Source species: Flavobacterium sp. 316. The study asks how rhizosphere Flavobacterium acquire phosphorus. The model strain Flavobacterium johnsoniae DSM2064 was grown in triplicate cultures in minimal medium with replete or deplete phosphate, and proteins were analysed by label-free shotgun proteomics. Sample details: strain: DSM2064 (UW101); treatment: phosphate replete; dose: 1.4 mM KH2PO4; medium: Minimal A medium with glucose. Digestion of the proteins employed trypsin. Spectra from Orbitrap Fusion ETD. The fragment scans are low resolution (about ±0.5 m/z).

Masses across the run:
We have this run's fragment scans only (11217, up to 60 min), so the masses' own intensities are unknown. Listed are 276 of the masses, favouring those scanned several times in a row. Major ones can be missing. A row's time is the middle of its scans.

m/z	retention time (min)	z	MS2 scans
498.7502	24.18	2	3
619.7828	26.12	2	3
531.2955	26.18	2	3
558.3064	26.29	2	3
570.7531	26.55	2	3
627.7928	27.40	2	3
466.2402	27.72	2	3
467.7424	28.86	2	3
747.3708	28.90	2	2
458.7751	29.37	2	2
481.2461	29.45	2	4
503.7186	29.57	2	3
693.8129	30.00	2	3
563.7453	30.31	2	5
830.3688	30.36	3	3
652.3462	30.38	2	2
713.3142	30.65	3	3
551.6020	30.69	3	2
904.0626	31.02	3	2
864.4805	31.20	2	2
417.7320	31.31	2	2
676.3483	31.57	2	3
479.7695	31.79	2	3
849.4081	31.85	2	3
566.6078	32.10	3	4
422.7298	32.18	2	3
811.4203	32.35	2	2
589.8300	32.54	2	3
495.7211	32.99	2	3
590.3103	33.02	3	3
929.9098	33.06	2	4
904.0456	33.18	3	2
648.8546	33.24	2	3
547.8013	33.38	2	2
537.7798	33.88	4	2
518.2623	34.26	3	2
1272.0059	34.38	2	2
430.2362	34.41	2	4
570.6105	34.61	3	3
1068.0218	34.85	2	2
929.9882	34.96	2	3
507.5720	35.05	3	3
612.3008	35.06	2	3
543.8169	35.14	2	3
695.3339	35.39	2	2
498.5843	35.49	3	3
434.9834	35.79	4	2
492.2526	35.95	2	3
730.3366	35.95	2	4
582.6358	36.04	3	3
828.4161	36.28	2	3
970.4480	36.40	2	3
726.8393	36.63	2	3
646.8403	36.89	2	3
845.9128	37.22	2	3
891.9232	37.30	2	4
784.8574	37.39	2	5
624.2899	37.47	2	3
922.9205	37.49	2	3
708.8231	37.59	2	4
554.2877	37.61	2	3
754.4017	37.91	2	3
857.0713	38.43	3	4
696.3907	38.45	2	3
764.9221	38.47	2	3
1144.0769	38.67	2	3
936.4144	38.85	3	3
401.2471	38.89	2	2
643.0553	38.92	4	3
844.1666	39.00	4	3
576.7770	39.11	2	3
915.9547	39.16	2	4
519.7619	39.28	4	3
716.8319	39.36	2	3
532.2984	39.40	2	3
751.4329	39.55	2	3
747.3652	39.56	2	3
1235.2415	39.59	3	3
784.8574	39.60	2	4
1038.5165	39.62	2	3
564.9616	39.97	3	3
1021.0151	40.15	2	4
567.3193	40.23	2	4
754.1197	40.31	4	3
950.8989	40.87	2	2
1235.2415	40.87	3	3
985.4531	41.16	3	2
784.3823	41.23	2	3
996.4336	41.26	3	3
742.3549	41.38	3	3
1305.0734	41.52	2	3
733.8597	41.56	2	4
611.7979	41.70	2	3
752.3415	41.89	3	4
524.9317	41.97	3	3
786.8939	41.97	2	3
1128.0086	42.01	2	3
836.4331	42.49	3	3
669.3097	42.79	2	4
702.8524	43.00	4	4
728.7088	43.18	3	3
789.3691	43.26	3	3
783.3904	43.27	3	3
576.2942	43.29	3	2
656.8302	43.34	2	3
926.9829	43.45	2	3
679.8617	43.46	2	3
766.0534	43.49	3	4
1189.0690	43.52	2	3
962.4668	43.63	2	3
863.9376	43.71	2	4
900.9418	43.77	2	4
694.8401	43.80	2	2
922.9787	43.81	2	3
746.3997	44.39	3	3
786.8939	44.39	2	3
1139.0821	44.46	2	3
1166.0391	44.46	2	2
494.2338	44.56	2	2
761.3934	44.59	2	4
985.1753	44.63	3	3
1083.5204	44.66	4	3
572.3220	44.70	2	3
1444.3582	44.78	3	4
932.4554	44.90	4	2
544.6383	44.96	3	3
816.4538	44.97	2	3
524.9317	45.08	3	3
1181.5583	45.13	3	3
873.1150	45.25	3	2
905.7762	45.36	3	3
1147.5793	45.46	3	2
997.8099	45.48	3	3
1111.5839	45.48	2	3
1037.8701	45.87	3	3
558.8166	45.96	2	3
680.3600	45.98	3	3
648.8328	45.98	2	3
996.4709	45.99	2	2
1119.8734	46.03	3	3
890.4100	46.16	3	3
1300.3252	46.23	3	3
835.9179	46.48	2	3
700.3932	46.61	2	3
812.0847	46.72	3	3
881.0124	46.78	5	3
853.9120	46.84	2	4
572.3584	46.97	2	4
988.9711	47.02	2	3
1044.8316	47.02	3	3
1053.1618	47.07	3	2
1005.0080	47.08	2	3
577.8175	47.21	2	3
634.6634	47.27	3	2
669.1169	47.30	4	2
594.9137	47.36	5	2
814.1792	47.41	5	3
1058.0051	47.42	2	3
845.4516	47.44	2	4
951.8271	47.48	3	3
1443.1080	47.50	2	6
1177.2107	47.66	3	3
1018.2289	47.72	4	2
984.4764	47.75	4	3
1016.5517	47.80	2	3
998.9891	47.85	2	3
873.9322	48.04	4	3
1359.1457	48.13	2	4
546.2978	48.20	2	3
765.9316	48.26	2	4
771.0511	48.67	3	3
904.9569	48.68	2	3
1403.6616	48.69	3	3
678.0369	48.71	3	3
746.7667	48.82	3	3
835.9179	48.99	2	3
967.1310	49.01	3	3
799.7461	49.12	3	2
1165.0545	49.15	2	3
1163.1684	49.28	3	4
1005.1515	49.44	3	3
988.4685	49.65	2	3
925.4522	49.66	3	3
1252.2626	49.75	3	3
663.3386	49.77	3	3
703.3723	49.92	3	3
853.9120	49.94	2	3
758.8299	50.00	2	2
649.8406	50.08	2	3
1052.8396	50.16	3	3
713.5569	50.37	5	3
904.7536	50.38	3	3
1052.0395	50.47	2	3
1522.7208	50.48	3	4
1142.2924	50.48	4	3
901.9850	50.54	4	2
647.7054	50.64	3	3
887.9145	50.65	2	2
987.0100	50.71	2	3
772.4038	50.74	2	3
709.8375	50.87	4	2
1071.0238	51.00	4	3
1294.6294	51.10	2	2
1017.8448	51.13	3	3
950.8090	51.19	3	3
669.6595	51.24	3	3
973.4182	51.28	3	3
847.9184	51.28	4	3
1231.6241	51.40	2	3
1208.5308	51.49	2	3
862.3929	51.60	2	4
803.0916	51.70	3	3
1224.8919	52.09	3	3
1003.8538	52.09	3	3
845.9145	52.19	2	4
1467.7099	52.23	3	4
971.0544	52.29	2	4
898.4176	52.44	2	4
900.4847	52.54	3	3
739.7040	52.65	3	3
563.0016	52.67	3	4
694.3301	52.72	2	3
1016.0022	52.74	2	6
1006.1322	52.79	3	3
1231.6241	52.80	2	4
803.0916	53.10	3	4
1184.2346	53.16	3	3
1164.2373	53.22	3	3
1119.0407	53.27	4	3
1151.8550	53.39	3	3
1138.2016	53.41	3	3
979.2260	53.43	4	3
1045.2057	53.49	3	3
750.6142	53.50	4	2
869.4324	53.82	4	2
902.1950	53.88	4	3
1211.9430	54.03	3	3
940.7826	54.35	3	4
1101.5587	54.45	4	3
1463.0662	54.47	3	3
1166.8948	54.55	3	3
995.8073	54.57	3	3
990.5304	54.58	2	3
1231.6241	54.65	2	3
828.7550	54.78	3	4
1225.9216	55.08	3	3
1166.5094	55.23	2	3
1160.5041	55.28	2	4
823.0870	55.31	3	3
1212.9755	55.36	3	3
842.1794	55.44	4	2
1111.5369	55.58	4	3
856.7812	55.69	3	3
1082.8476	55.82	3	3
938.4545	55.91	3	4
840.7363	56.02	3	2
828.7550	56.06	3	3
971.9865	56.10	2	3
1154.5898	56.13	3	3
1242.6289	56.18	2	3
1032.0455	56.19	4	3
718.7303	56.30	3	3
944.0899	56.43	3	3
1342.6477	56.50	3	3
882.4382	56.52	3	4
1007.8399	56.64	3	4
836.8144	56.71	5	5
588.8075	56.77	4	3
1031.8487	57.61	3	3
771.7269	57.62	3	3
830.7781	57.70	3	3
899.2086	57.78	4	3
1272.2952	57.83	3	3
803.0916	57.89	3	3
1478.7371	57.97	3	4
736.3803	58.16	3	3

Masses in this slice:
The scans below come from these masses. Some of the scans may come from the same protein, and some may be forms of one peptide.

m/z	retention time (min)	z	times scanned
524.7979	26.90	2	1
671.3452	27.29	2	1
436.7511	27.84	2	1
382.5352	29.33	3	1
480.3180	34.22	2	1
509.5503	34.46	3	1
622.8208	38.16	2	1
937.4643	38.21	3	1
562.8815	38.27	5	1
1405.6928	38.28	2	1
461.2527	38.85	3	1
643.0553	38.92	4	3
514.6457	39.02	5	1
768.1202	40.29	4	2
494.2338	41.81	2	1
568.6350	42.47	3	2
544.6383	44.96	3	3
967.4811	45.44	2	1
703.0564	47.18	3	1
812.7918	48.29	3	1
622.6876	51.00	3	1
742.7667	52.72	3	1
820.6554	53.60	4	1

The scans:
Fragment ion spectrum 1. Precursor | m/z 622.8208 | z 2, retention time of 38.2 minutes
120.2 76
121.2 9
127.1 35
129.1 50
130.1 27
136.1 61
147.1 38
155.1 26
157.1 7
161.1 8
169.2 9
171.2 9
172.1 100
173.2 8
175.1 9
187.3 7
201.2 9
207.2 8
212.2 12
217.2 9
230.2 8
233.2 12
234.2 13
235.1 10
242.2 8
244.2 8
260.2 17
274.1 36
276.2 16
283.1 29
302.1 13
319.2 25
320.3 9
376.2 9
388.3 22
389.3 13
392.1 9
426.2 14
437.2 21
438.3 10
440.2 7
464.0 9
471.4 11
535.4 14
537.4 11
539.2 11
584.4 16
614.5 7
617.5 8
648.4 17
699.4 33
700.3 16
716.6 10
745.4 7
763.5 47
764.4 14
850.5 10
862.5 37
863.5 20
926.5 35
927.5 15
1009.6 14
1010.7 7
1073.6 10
Labelled peaks: 147.1 y1+ +K | 260.2 y2+ +L | 388.3 y3+ +K | 535.4 y4+ +M[Oxidation] | 648.4 y5+ +L | 763.5 y6+ +D | 926.5 y7+ +Y | 464.0 y7++ | 1073.6 y8+ +F | 537.4 y8++ | 172.1 b2+ +GN | 319.2 b3+ +F | 129.1 y1-H2O+ | 242.2 y2-H2O+ | 745.4 y6-H2O+ | 155.1 b2-NH3+ | 302.1 b3-NH3+ | 120.2 imm(F) | 136.1 imm(Y) | 764.4 y6+ isotope | 927.5 y7+ isotope
Candidate: GNFYDLM[Oxidation]KLK
Conf.: 99%
From: chitinase (NU08_0560, A0A444W5N3, Flavobacterium anhuiense)

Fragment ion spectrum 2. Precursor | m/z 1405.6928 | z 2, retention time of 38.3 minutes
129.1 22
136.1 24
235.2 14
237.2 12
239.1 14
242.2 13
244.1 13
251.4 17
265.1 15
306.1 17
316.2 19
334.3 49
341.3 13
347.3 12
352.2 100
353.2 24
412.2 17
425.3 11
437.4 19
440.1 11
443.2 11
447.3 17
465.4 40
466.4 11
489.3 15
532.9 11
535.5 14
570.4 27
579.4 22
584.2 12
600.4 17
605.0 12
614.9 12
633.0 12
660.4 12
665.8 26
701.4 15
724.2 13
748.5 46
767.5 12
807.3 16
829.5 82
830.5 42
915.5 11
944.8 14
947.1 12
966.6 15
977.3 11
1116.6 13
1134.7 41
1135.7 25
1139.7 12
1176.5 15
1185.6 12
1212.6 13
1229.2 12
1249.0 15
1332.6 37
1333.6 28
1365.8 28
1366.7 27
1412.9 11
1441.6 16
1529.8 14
Labelled peaks: 489.3 y4+ | 966.6 y8+ | 1134.7 y10+ +PA | 1412.9 y12+ +YD | 1116.6 y19++ | 352.2 b3+ +LTH | 465.4 b4+ +L | 579.4 b5+ +N | 1139.7 b9+ | 1332.6 b23++ | 129.1 y1-H2O+ | 242.2 y2-H2O+ | 748.5 y13-H2O++ | 334.3 b3-H2O+ | 447.3 b4-H2O+ | 437.4 a4+ | 829.5 y7+ or b7+ | 136.1 imm(Y) | 353.2 b3+ isotope | 466.4 b4+ isotope | 1135.7 y10+ isotope
Candidate: LTHLNYSFYGTTYDPAHPENTKLK
Conf.: 90%
From: chitinase (NU08_0560, A0A444W5N3, Flavobacterium anhuiense)

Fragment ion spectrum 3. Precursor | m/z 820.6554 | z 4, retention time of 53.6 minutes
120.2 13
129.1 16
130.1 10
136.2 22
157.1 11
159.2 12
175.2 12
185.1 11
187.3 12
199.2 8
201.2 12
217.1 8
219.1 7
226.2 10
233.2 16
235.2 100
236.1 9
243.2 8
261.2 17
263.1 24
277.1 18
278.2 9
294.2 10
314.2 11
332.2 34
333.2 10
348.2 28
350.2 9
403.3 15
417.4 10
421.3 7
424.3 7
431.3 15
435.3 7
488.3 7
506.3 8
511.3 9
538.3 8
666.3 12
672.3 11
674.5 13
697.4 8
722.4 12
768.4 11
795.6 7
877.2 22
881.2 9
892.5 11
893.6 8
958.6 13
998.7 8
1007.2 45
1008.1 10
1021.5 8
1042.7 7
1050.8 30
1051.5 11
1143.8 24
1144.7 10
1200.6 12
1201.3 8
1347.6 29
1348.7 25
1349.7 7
Labelled peaks: 294.2 y2+ +FK | 431.3 y3+ +H | 722.4 y5+ +YQ | 892.5 y7+ +GI | 1021.5 y8+ +E | 511.3 y8++ | 1347.6 y11+ +PTQ | 674.5 y11++ | 795.6 y13++ +NK | 877.2 y14++ +Y | 1007.2 y16++ +PY | 1050.8 y17++ +S | 1143.8 y19++ +SV | 1200.6 y20++ +L | 263.1 b2+ +DF | 350.2 b3+ +S | 421.3 b4+ +A | 697.4 b6+ +FE | 768.4 b7+ +A | 881.2 b8+ +I | 129.1 y1-H2O+ | 277.1 y2-NH3+ | 332.2 b3-H2O+ | 403.3 b4-H2O+ | 235.2 a2+ | 120.2 imm(F) | 136.2 imm(Y) | 893.6 y7+ isotope | 1348.7 y11+ isotope
Candidate: DFSAFEAILSVSPYYNKPTQEGIYQHFK
Conf.: 99%
From: 4-hydroxy-tetrahydrodipicolinate synthase (dapA, A0A444VSP4, Flavobacterium anhuiense)

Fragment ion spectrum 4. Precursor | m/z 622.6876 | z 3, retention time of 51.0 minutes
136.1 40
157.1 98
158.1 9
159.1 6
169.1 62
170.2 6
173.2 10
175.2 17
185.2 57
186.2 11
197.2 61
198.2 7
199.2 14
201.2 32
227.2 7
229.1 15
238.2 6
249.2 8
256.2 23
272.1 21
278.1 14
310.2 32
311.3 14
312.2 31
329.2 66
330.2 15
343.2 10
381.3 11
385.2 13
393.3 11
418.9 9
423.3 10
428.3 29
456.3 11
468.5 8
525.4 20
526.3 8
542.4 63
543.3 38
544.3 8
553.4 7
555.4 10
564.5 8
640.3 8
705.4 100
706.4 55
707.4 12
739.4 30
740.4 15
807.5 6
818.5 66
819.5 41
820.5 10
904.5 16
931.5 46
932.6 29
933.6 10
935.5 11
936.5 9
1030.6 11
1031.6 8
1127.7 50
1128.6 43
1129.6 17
Labelled peaks: 175.2 y1+ +R | 329.2 y3+ +PG | 428.3 y4+ +V | 542.4 y5+ +N | 705.4 y6+ +Y | 818.5 y7+ +L | 931.5 y8+ +I | 1030.6 y9+ +V | 1127.7 y10+ +P | 564.5 y10++ | 185.2 b2+ +AI | 256.2 b3+ +A | 385.2 b4+ +E | 456.3 b5+ +A | 640.3 b7+ +SP | 739.4 b8+ +V | 418.9 b9++ +P | 935.5 b10+ +V | 468.5 b10++ | 238.2 b3-H2O+ | 157.1 y1-H2O+ or a2+ | 136.1 imm(Y) | 706.4 y6+ isotope | 740.4 b8+ isotope | 819.5 y7+ isotope | 932.6 y8+ isotope | 1031.6 y9+ isotope | 1128.6 y10+ isotope
Candidate: AIAEASPVPVILYNVPGR
Conf.: 99%
From: 4-hydroxy-tetrahydrodipicolinate synthase (dapA, A0A444VSP4, Flavobacterium anhuiense)

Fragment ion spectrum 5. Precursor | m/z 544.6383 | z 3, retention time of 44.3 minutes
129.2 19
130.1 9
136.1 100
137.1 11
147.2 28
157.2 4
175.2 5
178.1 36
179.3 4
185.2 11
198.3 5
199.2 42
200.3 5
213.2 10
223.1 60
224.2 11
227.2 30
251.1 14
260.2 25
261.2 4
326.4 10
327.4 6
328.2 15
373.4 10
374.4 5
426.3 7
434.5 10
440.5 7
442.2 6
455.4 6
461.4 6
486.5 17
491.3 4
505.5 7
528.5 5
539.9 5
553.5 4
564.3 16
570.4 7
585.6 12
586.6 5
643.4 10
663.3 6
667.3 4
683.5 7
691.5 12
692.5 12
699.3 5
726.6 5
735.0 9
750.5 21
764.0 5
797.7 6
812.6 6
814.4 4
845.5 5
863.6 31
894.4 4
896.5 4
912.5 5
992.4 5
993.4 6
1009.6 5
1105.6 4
Labelled peaks: 147.2 y1+ +K | 260.2 y2+ +L | 373.4 y3+ +L | 486.5 y4+ +L | 812.6 y7+ +NLV | 643.4 y11++ | 691.5 y12++ +P | 735.0 y13++ +S | 251.1 b2+ +YS | 129.2 y1-H2O+ | 223.1 a2+ | 585.6 y5+ or y10++ | 136.1 imm(Y)
Candidate: YSPDDNKNLVLLLK
Conf.: 99%
From: chitinase (NU08_0560, A0A444W5N3, Flavobacterium anhuiense)

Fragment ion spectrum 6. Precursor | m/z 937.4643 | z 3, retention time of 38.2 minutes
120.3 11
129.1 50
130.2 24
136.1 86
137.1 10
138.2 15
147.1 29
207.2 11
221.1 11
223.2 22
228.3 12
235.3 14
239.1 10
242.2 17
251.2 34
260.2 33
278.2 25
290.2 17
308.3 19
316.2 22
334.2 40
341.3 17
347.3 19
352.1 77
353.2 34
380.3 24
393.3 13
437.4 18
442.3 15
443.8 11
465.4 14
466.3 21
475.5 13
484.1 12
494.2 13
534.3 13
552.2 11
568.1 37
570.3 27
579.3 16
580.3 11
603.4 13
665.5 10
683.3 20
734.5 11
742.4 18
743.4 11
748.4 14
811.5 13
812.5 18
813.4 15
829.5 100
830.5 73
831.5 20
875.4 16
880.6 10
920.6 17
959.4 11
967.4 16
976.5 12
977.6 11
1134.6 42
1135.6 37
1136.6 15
Same neutral mass as scan 2, in a different charge state and at about the same time. Shared peaks include scan 2's b3+, b4+, b5+ and y10+.
Labelled peaks: 147.1 y1+ +K | 260.2 y2+ +L | 603.4 y5+ +NTK | 1134.6 y10+ | 568.1 y10++ | 352.1 b3+ +LTH | 465.4 b4+ +L | 579.3 b5+ +N | 290.2 b5++ | 742.4 b6+ +Y | 976.5 b8+ +SF | 570.3 b9++ +Y | 129.1 y1-H2O+ | 242.2 y2-H2O+ | 334.2 b3-H2O+ | 959.4 b8-NH3+ | 811.5 y7-H2O+ or b7-H2O+ | 812.5 y7-NH3+ or b7-NH3+ | 829.5 y7+ or b7+ | 136.1 imm(Y) | 743.4 b6+ isotope | 1135.6 y10+ isotope
Candidate: LTHLNYSFYGTTYDPAHPENTKLK
Conf.: 99%
From: chitinase (NU08_0560, A0A444W5N3, Flavobacterium anhuiense)

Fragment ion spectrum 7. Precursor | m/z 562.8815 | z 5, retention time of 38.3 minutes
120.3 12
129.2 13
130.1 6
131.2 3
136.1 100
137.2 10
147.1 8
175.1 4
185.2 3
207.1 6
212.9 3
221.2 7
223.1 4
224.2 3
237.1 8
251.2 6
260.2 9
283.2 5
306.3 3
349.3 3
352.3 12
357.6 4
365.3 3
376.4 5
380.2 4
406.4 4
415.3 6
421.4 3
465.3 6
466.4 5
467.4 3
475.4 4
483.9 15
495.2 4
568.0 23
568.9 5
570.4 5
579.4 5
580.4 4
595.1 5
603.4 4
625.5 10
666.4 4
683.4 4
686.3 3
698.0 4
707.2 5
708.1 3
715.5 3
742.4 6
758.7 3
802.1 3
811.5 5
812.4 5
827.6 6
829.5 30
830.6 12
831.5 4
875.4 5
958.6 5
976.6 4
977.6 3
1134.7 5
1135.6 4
The same neutral mass as scan 6, at another charge and at about the same time. The peaks in common include scan 6's b5+, b6+, b8+, y1+, y2+, y5+, y10+ and y10++.
Labelled peaks: 147.1 y1+ +K | 260.2 y2+ +L | 603.4 y5+ +NTK | 483.9 y8++ +HPE | 1134.7 y10+ +PA | 568.0 y10++ | 625.5 y11++ +D | 352.3 b3+ +LTH | 465.3 b4+ +L | 579.4 b5+ +N | 742.4 b6+ +Y | 976.6 b8+ +SF | 129.2 y1-H2O+ | 829.5 y7+ or b7+ | 120.3 imm(F) | 136.1 imm(Y) | 977.6 b8+ isotope | 1135.6 y10+ isotope
Candidate: LTHLNYSFYGTTYDPAHPENTKLK
Conf.: 99%
From: chitinase (NU08_0560, A0A444W5N3, Flavobacterium anhuiense)

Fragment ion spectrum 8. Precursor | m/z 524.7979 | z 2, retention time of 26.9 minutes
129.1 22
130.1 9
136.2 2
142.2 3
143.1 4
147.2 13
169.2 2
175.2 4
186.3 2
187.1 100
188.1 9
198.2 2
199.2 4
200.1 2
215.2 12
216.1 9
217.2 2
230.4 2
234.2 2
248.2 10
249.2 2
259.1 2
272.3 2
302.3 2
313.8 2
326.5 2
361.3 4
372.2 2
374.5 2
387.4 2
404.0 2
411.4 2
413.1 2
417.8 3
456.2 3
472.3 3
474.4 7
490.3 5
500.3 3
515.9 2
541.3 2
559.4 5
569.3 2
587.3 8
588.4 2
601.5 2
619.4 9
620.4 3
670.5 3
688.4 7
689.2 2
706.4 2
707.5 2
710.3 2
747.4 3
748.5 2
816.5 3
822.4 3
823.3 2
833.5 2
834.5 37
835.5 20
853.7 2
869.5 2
Labelled peaks: 147.2 y1+ +K | 248.2 y2+ +T | 361.3 y3+ +I | 490.3 y4+ +E | 619.4 y5+ +E | 747.4 y6+ +K | 834.5 y7+ +S | 417.8 y7++ | 474.4 y8++ +I | 215.2 b2+ +TI | 559.4 b5+ +SKE | 688.4 b6+ +E | 129.1 y1-H2O+ | 472.3 y4-H2O+ | 816.5 y7-H2O+ | 670.5 b6-H2O+ | 187.1 a2+ | 515.9 prec-H2O++ | 620.4 y5+ isotope | 689.2 b6+ isotope | 835.5 y7+ isotope
Candidate: TISKEEITK
Conf.: 99%
From: Hydroxymethylglutaryl-CoA synthase (SAMN02927916_4194, A0ABY0M2H1, Flavobacterium anhuiense)

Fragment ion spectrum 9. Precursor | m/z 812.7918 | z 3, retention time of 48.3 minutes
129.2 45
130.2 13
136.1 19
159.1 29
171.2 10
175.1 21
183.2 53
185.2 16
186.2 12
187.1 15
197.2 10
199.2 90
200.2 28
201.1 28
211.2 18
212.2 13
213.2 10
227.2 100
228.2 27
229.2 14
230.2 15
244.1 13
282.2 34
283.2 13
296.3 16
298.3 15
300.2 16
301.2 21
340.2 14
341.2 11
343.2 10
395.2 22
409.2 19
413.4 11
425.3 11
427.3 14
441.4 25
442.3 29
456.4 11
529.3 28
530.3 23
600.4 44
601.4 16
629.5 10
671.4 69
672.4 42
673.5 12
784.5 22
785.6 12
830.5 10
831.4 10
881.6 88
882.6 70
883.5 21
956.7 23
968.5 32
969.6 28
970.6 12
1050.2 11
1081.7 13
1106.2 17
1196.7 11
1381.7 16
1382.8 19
Labelled peaks: 175.1 y1+ +R | 442.3 y4+ +PVA | 529.3 y5+ +S | 600.4 y6+ +A | 671.4 y7+ +A | 784.5 y8+ +I | 881.6 y9+ +P | 441.4 y9++ | 968.5 y10+ +S | 1081.7 y11+ +L | 1196.7 y12+ +D | 1381.7 y14+ +GQ | 227.2 b2+ +IL | 340.2 b3+ +I | 427.3 b4+ +S | 425.3 y4-NH3+ | 409.2 b4-H2O+ | 199.2 a2+ | 159.1 imm(W) | 601.4 y6+ isotope | 785.6 y8+ isotope
Candidate: ILISVGGWTKGQDLSPIAASPVAR
Conf.: 99%
From: chitinase (NU08_0560, A0A444W5N3, Flavobacterium anhuiense)

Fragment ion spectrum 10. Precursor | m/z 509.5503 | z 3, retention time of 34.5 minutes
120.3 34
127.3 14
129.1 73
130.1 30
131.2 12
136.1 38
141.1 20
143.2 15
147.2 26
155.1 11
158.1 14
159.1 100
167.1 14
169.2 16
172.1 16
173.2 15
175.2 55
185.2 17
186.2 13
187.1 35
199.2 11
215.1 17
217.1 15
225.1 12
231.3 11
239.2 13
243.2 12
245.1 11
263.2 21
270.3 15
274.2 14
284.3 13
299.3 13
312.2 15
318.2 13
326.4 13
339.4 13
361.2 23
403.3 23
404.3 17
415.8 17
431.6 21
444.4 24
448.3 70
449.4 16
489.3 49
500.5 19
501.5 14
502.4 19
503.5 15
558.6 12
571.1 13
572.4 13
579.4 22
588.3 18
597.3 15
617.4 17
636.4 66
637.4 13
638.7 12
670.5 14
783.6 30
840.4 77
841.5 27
Labelled peaks: 175.2 y1+ +R | 274.2 y2+ +V | 361.2 y3+ +S | 448.3 y4+ +S | 579.4 y5+ +M | 636.4 y6+ +G | 840.4 y8+ +GF | 489.3 y9++ +H | 597.3 y11++ +DT | 187.1 b2+ +DA | 159.1 a2+ | 120.3 imm(F) | 449.4 y4+ isotope | 637.4 y6+ isotope | 841.5 y8+ isotope
Candidate: DAM[Oxidation]DTHGFGMSSVR
Conf.: 99%
From: a variant or close relative of 2-amino-3-ketobutyrate coenzyme A ligase (kbl, A0A246GEH1, Flavobacterium columnare)

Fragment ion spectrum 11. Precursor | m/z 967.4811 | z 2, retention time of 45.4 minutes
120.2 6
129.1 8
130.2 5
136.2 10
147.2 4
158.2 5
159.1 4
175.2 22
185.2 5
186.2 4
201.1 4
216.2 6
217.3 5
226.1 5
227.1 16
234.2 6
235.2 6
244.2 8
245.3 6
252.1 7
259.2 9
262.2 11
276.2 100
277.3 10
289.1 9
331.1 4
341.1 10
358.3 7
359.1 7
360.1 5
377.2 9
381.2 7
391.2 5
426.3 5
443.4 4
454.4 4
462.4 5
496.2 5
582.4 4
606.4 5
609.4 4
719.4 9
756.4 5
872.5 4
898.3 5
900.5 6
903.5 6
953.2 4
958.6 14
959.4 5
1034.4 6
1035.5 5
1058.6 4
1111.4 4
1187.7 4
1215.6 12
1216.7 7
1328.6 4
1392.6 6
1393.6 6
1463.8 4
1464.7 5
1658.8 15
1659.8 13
Labelled peaks: 175.2 y1+ +R | 276.2 y2+ +T | 391.2 y3+ +D | 606.4 y5+ +SQ | 719.4 y6+ +L | 1034.4 y8+ +WE | 1392.6 y12+ | 1463.8 y13+ +A | 244.2 b2+ +SR | 358.3 b3+ +N | 900.5 b9+ | 1215.6 b11+ +WE | 1328.6 b12+ +L | 1658.8 b15+ +SQD | 259.2 y2-NH3+ | 226.1 b2-H2O+ | 227.1 b2-NH3+ | 341.1 b3-NH3+ | 454.4 b4-NH3+ | 582.4 b6-NH3+ | 216.2 a2+ | 443.4 a4+ | 872.5 a9+ | 1058.6 a10+ | 1187.7 a11+ | 958.6 prec-H2O++ | 1216.7 b11+ isotope | 1393.6 y12+ isotope | 1659.8 b15+ isotope
Candidate: SRNLAGGMIWELSQDTR
Conf.: 99%
From: a variant or close relative of chitinase (NU08_0560, A0A444W5N3, Flavobacterium anhuiense)

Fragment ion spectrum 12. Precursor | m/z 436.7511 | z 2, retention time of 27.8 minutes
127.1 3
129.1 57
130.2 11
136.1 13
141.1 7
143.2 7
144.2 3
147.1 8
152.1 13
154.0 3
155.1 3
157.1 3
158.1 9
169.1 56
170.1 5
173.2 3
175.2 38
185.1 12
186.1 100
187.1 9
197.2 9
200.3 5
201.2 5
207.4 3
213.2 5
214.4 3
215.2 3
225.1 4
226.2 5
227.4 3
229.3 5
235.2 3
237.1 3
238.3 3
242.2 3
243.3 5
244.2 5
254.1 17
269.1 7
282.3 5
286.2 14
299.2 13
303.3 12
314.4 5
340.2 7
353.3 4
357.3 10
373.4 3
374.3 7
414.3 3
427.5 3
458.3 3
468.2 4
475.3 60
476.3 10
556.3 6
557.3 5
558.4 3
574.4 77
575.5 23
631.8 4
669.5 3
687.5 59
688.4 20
Labelled peaks: 175.2 y1+ +R | 303.3 y2+ +Q | 374.3 y3+ +A | 475.3 y4+ +T | 574.4 y5+ +V | 687.5 y6+ +I | 186.1 b2+ +GQ | 299.2 b3+ +I | 157.1 y1-H2O+ | 286.2 y2-NH3+ | 357.3 y3-NH3+ | 458.3 y4-NH3+ | 669.5 y6-H2O+ | 169.1 b2-NH3+ | 282.3 b3-NH3+ | 158.1 a2+ or y1-NH3+ | 476.3 y4+ isotope | 575.5 y5+ isotope | 688.4 y6+ isotope
Candidate: GQIVTAQR
Conf.: 99%
From: Histidine ammonia-lyase (hutH, A0AAC9CWC5, Flavobacterium anhuiense)

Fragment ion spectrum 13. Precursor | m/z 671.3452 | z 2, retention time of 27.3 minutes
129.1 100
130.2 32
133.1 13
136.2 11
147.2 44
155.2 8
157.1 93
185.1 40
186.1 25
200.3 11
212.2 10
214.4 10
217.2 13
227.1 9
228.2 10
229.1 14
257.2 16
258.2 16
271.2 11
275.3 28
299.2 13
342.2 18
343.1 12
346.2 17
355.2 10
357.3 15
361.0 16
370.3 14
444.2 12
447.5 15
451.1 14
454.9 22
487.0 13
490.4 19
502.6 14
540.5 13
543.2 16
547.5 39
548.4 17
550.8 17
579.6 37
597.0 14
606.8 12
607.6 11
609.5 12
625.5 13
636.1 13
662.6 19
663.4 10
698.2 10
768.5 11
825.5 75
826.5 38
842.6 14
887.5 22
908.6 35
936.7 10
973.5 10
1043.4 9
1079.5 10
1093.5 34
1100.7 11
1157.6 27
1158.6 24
Labelled peaks: 147.2 y1+ +K | 275.3 y2+ +K | 346.2 y3+ +A | 447.5 y4+ +T | 548.4 y5+ +T | 768.5 y7+ +GY | 825.5 y8+ +G | 487.0 y9++ +M[Oxidation] | 1100.7 y11+ +GA | 550.8 y11++ | 1157.6 y12+ +G | 579.6 y12++ | 636.1 y13++ +L | 185.1 b2+ +AL | 299.2 b4+ +GG | 370.3 b5+ +A | 129.1 y1-H2O+ | 257.2 y2-H2O+ | 258.2 y2-NH3+ | 157.1 a2+ | 271.2 a4+ | 342.2 a5+ | 662.6 prec-H2O++ | 136.2 imm(Y) | 826.5 y8+ isotope | 1158.6 y12+ isotope
Candidate: ALGGAM[Oxidation]GGYTTAKK
Conf.: 99%
From: 2-amino-3-ketobutyrate coenzyme A ligase (kbl, A0A246GEH1, Flavobacterium columnare)

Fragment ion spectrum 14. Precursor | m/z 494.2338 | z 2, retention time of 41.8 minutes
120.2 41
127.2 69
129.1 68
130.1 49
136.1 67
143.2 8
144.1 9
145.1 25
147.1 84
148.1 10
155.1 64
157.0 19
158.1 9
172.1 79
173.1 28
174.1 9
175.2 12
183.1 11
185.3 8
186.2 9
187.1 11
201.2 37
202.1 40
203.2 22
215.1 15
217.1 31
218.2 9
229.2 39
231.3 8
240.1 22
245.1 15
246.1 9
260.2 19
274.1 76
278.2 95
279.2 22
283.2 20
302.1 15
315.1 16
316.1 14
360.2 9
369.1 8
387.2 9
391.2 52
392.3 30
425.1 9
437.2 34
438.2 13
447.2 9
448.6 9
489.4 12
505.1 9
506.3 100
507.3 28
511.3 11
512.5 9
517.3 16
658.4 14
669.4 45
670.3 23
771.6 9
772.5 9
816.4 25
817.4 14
Compared with scan 1, the neutral mass is about 257.17 Da lighter. Recurring here: that scan's b2+ and y1+. Moved by the same mass: scan 1's y4+ to 278.2 (y2+ here), y5+ to 391.2 (y3+ here), y6+ to 506.3 (y4+ here), y7+ to 669.4 (y5+ here), y8+ to 816.4 (y6+ here).
Labelled peaks: 147.1 y1+ +K | 278.2 y2+ +M | 391.2 y3+ +L | 506.3 y4+ +D | 669.4 y5+ +Y | 816.4 y6+ +F | 172.1 b2+ +GN | 129.1 y1-H2O+ | 260.2 y2-H2O+ | 155.1 b2-NH3+ | 302.1 b3-NH3+ | 144.1 a2+ | 120.2 imm(F) | 136.1 imm(Y) | 507.3 y4+ isotope | 670.3 y5+ isotope | 817.4 y6+ isotope
Candidate: GNFYDLMK
Conf.: 99%
From: chitinase (NU08_0560, A0A444W5N3, Flavobacterium anhuiense)

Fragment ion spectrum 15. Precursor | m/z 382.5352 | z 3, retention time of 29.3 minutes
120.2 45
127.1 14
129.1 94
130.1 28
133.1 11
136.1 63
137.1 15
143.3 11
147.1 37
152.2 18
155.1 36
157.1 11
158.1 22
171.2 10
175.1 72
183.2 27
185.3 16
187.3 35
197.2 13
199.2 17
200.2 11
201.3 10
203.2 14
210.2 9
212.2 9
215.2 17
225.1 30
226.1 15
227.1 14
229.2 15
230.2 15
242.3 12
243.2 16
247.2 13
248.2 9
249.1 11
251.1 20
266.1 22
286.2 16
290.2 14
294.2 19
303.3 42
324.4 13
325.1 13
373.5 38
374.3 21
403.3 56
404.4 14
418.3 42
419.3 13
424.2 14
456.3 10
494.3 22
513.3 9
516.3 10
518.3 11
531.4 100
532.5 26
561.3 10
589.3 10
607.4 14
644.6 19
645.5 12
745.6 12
Labelled peaks: none
Candidate: not identified

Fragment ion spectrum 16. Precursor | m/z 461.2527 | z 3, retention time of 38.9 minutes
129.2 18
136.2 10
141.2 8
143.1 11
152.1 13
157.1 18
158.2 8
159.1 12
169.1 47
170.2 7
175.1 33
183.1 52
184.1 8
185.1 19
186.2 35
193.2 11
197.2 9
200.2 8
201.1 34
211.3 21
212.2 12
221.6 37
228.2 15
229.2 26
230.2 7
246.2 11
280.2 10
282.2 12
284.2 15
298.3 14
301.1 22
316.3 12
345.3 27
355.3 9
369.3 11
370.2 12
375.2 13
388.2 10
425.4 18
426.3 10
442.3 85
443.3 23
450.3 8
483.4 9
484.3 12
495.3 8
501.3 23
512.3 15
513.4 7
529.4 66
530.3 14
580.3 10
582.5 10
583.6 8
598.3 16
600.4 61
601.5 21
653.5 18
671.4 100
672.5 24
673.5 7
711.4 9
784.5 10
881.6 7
Against scan 9, the neutral mass is about 1054.62 Da lighter. The peaks in common include scan 9's y1+, y4+, y5+, y6+, y7+, y8+ and y9+.
Labelled peaks: 175.1 y1+ +R | 246.2 y2+ +A | 345.3 y3+ +V | 442.3 y4+ +P | 221.6 y4++ | 529.4 y5+ +S | 600.4 y6+ +A | 671.4 y7+ +A | 784.5 y8+ +I | 881.6 y9+ +P | 186.2 b2+ +GQ | 301.1 b3+ +D | 501.3 b5+ +LS | 598.3 b6+ +P | 711.4 b7+ +I | 157.1 y1-H2O+ | 228.2 y2-H2O+ | 229.2 y2-NH3+ | 512.3 y5-NH3+ | 169.1 b2-NH3+ | 284.2 b3-NH3+ | 580.3 b6-H2O+ | 443.3 y4+ isotope | 513.4 y5-NH3+ isotope | 530.3 y5+ isotope | 601.5 y6+ isotope | 672.5 y7+ isotope
Candidate: GQDLSPIAASPVAR
Conf.: 98%
From: chitinase (NU08_0560, A0A444W5N3, Flavobacterium anhuiense)

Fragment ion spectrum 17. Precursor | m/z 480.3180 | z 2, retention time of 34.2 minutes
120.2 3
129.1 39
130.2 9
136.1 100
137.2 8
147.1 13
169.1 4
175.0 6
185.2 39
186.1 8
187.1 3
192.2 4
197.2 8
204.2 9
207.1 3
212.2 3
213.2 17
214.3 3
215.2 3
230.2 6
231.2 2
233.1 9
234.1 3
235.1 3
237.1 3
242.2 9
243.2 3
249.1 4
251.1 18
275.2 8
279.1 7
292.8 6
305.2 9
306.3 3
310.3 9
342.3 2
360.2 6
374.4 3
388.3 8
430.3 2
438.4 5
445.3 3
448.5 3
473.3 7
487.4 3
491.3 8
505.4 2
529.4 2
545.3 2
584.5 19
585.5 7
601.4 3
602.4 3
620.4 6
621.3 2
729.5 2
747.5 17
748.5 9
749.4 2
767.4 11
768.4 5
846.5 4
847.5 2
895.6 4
Labelled peaks: 147.1 y1+ +K | 275.2 y2+ +K | 388.3 y3+ +L | 487.4 y4+ +V | 584.5 y5+ +P | 747.5 y6+ +Y | 846.5 y7+ +V | 213.2 b2+ +LV | 473.3 b4+ +YP | 129.1 y1-H2O+ | 729.5 y6-H2O+ | 185.2 a2+ | 445.3 a4+ | 136.1 imm(Y) | 585.5 y5+ isotope | 748.5 y6+ isotope | 847.5 y7+ isotope
Candidate: LVYPVLKK
Conf.: 99%
From: VWFA domain-containing protein (BB050_00570, A0AAC9CXV9, Flavobacterium anhuiense)

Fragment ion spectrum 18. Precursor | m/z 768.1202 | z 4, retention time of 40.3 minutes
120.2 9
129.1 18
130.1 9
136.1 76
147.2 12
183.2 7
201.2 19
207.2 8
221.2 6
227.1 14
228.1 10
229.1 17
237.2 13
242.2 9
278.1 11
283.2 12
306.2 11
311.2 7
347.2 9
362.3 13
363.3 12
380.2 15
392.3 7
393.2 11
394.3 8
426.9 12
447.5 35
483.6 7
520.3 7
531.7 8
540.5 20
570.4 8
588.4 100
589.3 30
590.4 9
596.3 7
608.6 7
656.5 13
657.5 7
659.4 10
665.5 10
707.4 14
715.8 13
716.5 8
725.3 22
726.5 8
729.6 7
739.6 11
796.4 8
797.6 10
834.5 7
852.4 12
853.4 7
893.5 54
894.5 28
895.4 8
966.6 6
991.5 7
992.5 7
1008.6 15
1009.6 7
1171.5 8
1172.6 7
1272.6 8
Labelled peaks: 147.2 y1+ +K | 362.3 y3+ +NT | 588.4 y5+ +PE | 725.3 y6+ +H | 796.4 y7+ +A | 893.5 y8+ +P | 447.5 y8++ | 1008.6 y9+ +D | 1171.5 y10+ +Y | 1272.6 y11+ +T | 715.8 y13++ +GT | 797.6 y14++ +Y | 229.1 b2+ +ID | 852.4 b8+ | 426.9 b8++ | 483.6 b9++ +L | 540.5 b10++ +N | 665.5 b12++ +YS | 129.1 y1-H2O+ | 991.5 y9-NH3+ | 596.3 b6-H2O+ | 834.5 b8-H2O+ | 201.2 a2+ | 120.2 imm(F) | 136.1 imm(Y) | 589.3 y5+ isotope | 726.5 y6+ isotope | 853.4 b8+ isotope | 894.5 y8+ isotope | 1009.6 y9+ isotope | 1172.6 y10+ isotope
Candidate: IDGSKLTHLNYSFYGTTYDPAHPENTK
Conf.: 99%
From: chitinase (NU08_0560, A0A444W5N3, Flavobacterium anhuiense)

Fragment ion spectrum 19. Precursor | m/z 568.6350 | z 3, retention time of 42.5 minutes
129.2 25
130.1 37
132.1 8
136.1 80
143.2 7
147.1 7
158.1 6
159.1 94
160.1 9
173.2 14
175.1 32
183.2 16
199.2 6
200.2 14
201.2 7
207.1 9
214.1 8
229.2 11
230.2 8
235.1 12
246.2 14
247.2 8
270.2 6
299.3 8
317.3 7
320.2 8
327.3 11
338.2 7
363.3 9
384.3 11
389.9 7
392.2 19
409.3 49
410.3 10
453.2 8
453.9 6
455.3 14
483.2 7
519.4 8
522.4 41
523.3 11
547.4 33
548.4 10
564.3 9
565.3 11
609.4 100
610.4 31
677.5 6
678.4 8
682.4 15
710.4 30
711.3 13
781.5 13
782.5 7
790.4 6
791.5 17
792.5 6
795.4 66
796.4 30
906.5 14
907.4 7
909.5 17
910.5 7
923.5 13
Labelled peaks: 175.1 y1+ +R | 246.2 y2+ +A | 409.3 y3+ +Y | 522.4 y4+ +I | 609.4 y5+ +S | 795.4 y6+ +W | 923.5 y7+ +Q | 327.3 b3+ +KVV | 384.3 b4+ +G | 547.4 b5+ +Y | 710.4 b6+ +Y | 781.5 b7+ +A | 909.5 b8+ +Q | 455.3 b8++ | 158.1 y1-NH3+ | 229.2 y2-NH3+ | 392.2 y3-NH3+ | 906.5 y7-NH3+ | 453.2 y7-H2O++ | 200.2 a2+ | 299.3 a3+ | 519.4 a5+ | 682.4 a6+ | 136.1 imm(Y) | 159.1 imm(W) | 410.3 y3+ isotope | 523.3 y4+ isotope | 610.4 y5+ isotope | 711.3 b6+ isotope | 782.5 b7+ isotope | 796.4 y6+ isotope | 907.4 y7-NH3+ isotope | 910.5 b8+ isotope
Candidate: KVVGYYAQWSIYAR
Conf.: 99%
From: chitinase (NU08_0560, A0A444W5N3, Flavobacterium anhuiense)

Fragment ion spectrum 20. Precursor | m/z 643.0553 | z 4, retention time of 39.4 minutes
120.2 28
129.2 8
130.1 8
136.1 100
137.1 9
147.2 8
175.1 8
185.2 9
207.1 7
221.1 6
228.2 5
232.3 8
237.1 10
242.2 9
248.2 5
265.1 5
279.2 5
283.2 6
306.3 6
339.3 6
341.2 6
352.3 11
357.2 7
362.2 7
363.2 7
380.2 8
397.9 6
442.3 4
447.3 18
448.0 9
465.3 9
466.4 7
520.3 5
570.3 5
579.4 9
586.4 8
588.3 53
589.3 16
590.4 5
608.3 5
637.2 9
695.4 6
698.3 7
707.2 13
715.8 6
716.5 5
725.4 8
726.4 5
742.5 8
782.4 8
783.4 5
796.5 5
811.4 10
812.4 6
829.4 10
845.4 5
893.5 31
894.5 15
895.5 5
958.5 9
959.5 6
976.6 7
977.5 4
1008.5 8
Against scan 2, the neutral mass is about 241.18 Da lighter. The peaks in common include scan 2's b3+, b4+ and b5+. Moved by the same mass: that scan's y4+ to 248.2 (y2+ here), y10+ to 893.5 (y8+ here).
Labelled peaks: 147.2 y1+ +K | 248.2 y2+ +T | 362.2 y3+ +N | 588.3 y5+ +PE | 796.5 y7+ +AH | 893.5 y8+ +P | 1008.5 y9+ +D | 586.4 y10++ +Y | 637.2 y11++ +T | 715.8 y13++ +GT | 352.3 b3+ +LTH | 465.3 b4+ +L | 579.4 b5+ +N | 742.5 b6+ +Y | 829.4 b7+ +S | 976.6 b8+ +F | 129.2 y1-H2O+ | 811.4 b7-H2O+ | 958.5 b8-H2O+ | 447.3 b4-H2O+ or y8++ | 120.2 imm(F) | 136.1 imm(Y) | 589.3 y5+ isotope | 894.5 y8+ isotope | 977.5 b8+ isotope
Candidate: LTHLNYSFYGTTYDPAHPENTK
Conf.: 99%
From: chitinase (NU08_0560, A0A444W5N3, Flavobacterium anhuiense)

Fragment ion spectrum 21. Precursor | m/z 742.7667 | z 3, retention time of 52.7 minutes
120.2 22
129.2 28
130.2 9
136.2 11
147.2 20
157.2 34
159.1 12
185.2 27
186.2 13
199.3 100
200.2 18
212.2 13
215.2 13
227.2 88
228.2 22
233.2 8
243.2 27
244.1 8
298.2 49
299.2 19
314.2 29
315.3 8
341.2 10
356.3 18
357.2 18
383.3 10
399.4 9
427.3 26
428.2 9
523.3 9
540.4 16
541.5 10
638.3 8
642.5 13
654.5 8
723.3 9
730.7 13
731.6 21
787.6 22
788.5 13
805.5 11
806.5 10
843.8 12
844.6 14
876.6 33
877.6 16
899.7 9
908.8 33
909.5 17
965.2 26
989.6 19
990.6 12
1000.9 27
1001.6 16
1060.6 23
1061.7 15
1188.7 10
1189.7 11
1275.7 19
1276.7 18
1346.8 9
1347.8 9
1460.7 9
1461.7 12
Labelled peaks: 147.2 y1+ +K | 357.2 y3+ +PL | 642.5 y5+ +RE | 805.5 y6+ +Y | 876.6 y7+ +A | 989.6 y8+ +I | 1060.6 y9+ +A | 1188.7 y10+ +Q | 1275.7 y11+ +S | 638.3 y11++ | 1346.8 y12+ +A | 1460.7 y13+ +N | 787.6 y14++ +L | 908.8 y16++ +EL | 965.2 y17++ +I | 1000.9 y18++ +A | 227.2 b2+ +IL | 298.2 b3+ +A | 540.4 b5+ +IE | 129.2 y1-H2O+ | 243.2 y2-NH3+ | 199.3 a2+ | 383.3 a4+ | 136.2 imm(Y) | 877.6 y7+ isotope | 990.6 y8+ isotope | 1061.7 y9+ isotope | 1276.7 y11+ isotope | 1347.8 y12+ isotope
Candidate: ILAIELLNASQAIAYREPLK
Conf.: 99%
From: Histidine ammonia-lyase (hutH, A0AAC9CWC5, Flavobacterium anhuiense)

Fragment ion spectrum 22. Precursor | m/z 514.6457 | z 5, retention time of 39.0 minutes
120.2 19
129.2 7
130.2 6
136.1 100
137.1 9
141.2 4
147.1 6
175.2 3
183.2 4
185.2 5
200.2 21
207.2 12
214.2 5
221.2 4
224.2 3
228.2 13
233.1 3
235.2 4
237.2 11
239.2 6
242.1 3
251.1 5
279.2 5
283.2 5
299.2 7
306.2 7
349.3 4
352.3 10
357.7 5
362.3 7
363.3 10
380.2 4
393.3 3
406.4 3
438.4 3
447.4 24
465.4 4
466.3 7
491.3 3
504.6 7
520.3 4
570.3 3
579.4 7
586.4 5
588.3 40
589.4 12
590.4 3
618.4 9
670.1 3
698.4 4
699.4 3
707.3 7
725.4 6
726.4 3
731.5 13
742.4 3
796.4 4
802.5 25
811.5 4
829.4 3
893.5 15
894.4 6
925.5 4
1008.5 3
The same neutral mass as scan 20, in a different charge state and at about the same time. The peaks in common include scan 20's b7+, y1+, y3+, y5+, y7+, y8+, y9+ and y10++.
Labelled peaks: 147.1 y1+ +K | 362.3 y3+ +NT | 491.3 y4+ +E | 588.3 y5+ +P | 363.3 y6++ +H | 796.4 y7+ +A | 893.5 y8+ +P | 447.4 y8++ | 1008.5 y9+ +D | 586.4 y10++ +Y | 352.3 b3+ +LTH | 465.4 b4+ +L | 579.4 b5+ +N | 742.4 b6+ +Y | 829.4 b7+ +S | 811.5 b7-H2O+ | 120.2 imm(F) | 136.1 imm(Y) | 589.4 y5+ isotope | 894.4 y8+ isotope
Candidate: LTHLNYSFYGTTYDPAHPENTK
Conf.: 99%
From: chitinase (NU08_0560, A0A444W5N3, Flavobacterium anhuiense)

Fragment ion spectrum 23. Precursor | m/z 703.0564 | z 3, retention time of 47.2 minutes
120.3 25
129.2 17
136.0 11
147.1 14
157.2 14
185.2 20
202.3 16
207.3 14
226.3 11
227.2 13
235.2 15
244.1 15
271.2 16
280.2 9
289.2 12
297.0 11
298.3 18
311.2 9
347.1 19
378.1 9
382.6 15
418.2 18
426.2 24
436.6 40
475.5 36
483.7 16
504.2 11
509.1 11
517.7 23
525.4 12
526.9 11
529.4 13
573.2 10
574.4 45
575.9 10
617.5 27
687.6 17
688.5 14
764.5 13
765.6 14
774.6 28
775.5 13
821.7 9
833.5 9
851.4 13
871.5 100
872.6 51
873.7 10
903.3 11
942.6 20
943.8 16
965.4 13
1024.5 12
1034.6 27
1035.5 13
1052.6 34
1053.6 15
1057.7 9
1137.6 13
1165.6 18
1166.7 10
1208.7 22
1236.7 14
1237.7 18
Labelled peaks: 147.1 y1+ +K | 347.1 y3+ +SL | 418.2 y4+ +A | 475.5 y5+ +G | 574.4 y6+ +V | 687.6 y7+ +I | 942.6 y10+ +SPA | 244.1 b2+ +SR | 504.2 b4+ +PY | 617.5 b5+ +L | 764.5 b6+ +F | 851.4 b7+ +S | 965.4 b8+ +N | 1052.6 b9+ +S | 526.9 b9++ | 1165.6 b10+ +L | 129.2 y1-H2O+ | 227.2 b2-NH3+ | 833.5 b7-H2O+ | 1034.6 b9-H2O+ | 120.3 imm(F) | 136.0 imm(Y) | 1035.5 b9-H2O+ isotope | 1053.6 b9+ isotope | 1166.7 b10+ isotope
Candidate: SRPYLFSNSLSPAIVGASLK
Conf.: 99%
From: 2-amino-3-ketobutyrate coenzyme A ligase (kbl, A0A246GEH1, Flavobacterium columnare)

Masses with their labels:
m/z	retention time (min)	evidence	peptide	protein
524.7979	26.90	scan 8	TISKEEITK	Hydroxymethylglutaryl-CoA synthase (A0ABY0M2H1)
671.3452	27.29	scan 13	ALGGAM[Oxidation]GGYTTAKK	kbl
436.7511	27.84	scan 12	GQIVTAQR	hutH
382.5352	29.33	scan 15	no label	-
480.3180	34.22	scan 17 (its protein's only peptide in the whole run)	LVYPVLKK	VWFA domain-containing protein (A0AAC9CXV9) (rests on one peptide)
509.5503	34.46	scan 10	DAM[Oxidation]DTHGFGMSSVR	a variant or close relative of kbl
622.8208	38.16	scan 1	GNFYDLM[Oxidation]KLK	chitinase (A0A444W5N3)
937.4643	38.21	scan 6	LTHLNYSFYGTTYDPAHPENTKLK	chitinase (A0A444W5N3)
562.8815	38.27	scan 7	LTHLNYSFYGTTYDPAHPENTKLK	chitinase (A0A444W5N3)
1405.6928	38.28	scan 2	LTHLNYSFYGTTYDPAHPENTKLK	chitinase (A0A444W5N3)
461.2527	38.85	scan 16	GQDLSPIAASPVAR	chitinase (A0A444W5N3)
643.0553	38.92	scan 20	LTHLNYSFYGTTYDPAHPENTK	chitinase (A0A444W5N3)
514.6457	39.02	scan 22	LTHLNYSFYGTTYDPAHPENTK	chitinase (A0A444W5N3)
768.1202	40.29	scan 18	IDGSKLTHLNYSFYGTTYDPAHPENTK	chitinase (A0A444W5N3)
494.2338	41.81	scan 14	GNFYDLMK	chitinase (A0A444W5N3)
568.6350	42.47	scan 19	KVVGYYAQWSIYAR	chitinase (A0A444W5N3)
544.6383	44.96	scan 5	YSPDDNKNLVLLLK	chitinase (A0A444W5N3)
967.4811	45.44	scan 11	SRNLAGGMIWELSQDTR	a variant or close relative of chitinase (A0A444W5N3)
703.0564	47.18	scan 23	SRPYLFSNSLSPAIVGASLK	kbl
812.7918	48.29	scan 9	ILISVGGWTKGQDLSPIAASPVAR	chitinase (A0A444W5N3)
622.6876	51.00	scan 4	AIAEASPVPVILYNVPGR	dapA
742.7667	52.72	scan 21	ILAIELLNASQAIAYREPLK	hutH
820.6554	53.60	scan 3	DFSAFEAILSVSPYYNKPTQEGIYQHFK	dapA

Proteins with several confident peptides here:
- Scans 1, 2, 5, 6, 7, 9, 11, 14, 16, 18, 19, 20 and 22: 10 peptides of chitinase (NU08_0560, A0A444W5N3, Flavobacterium anhuiense) or of its close relatives.
- Scans 3 and 4: 2 peptides of 4-hydroxy-tetrahydrodipicolinate synthase (dapA, A0A444VSP4, Flavobacterium anhuiense). These scans cover residues 95-140 of its 293 residues.
- Scans 10, 13 and 23: 3 peptides of 2-amino-3-ketobutyrate coenzyme A ligase (kbl, A0A246GEH1, Flavobacterium columnare) or of its close relatives.
- Scans 12 and 21: 2 peptides of Histidine ammonia-lyase (hutH, A0AAC9CWC5, Flavobacterium anhuiense). These scans cover residues 251-258 and 436-455 of its 504 residues.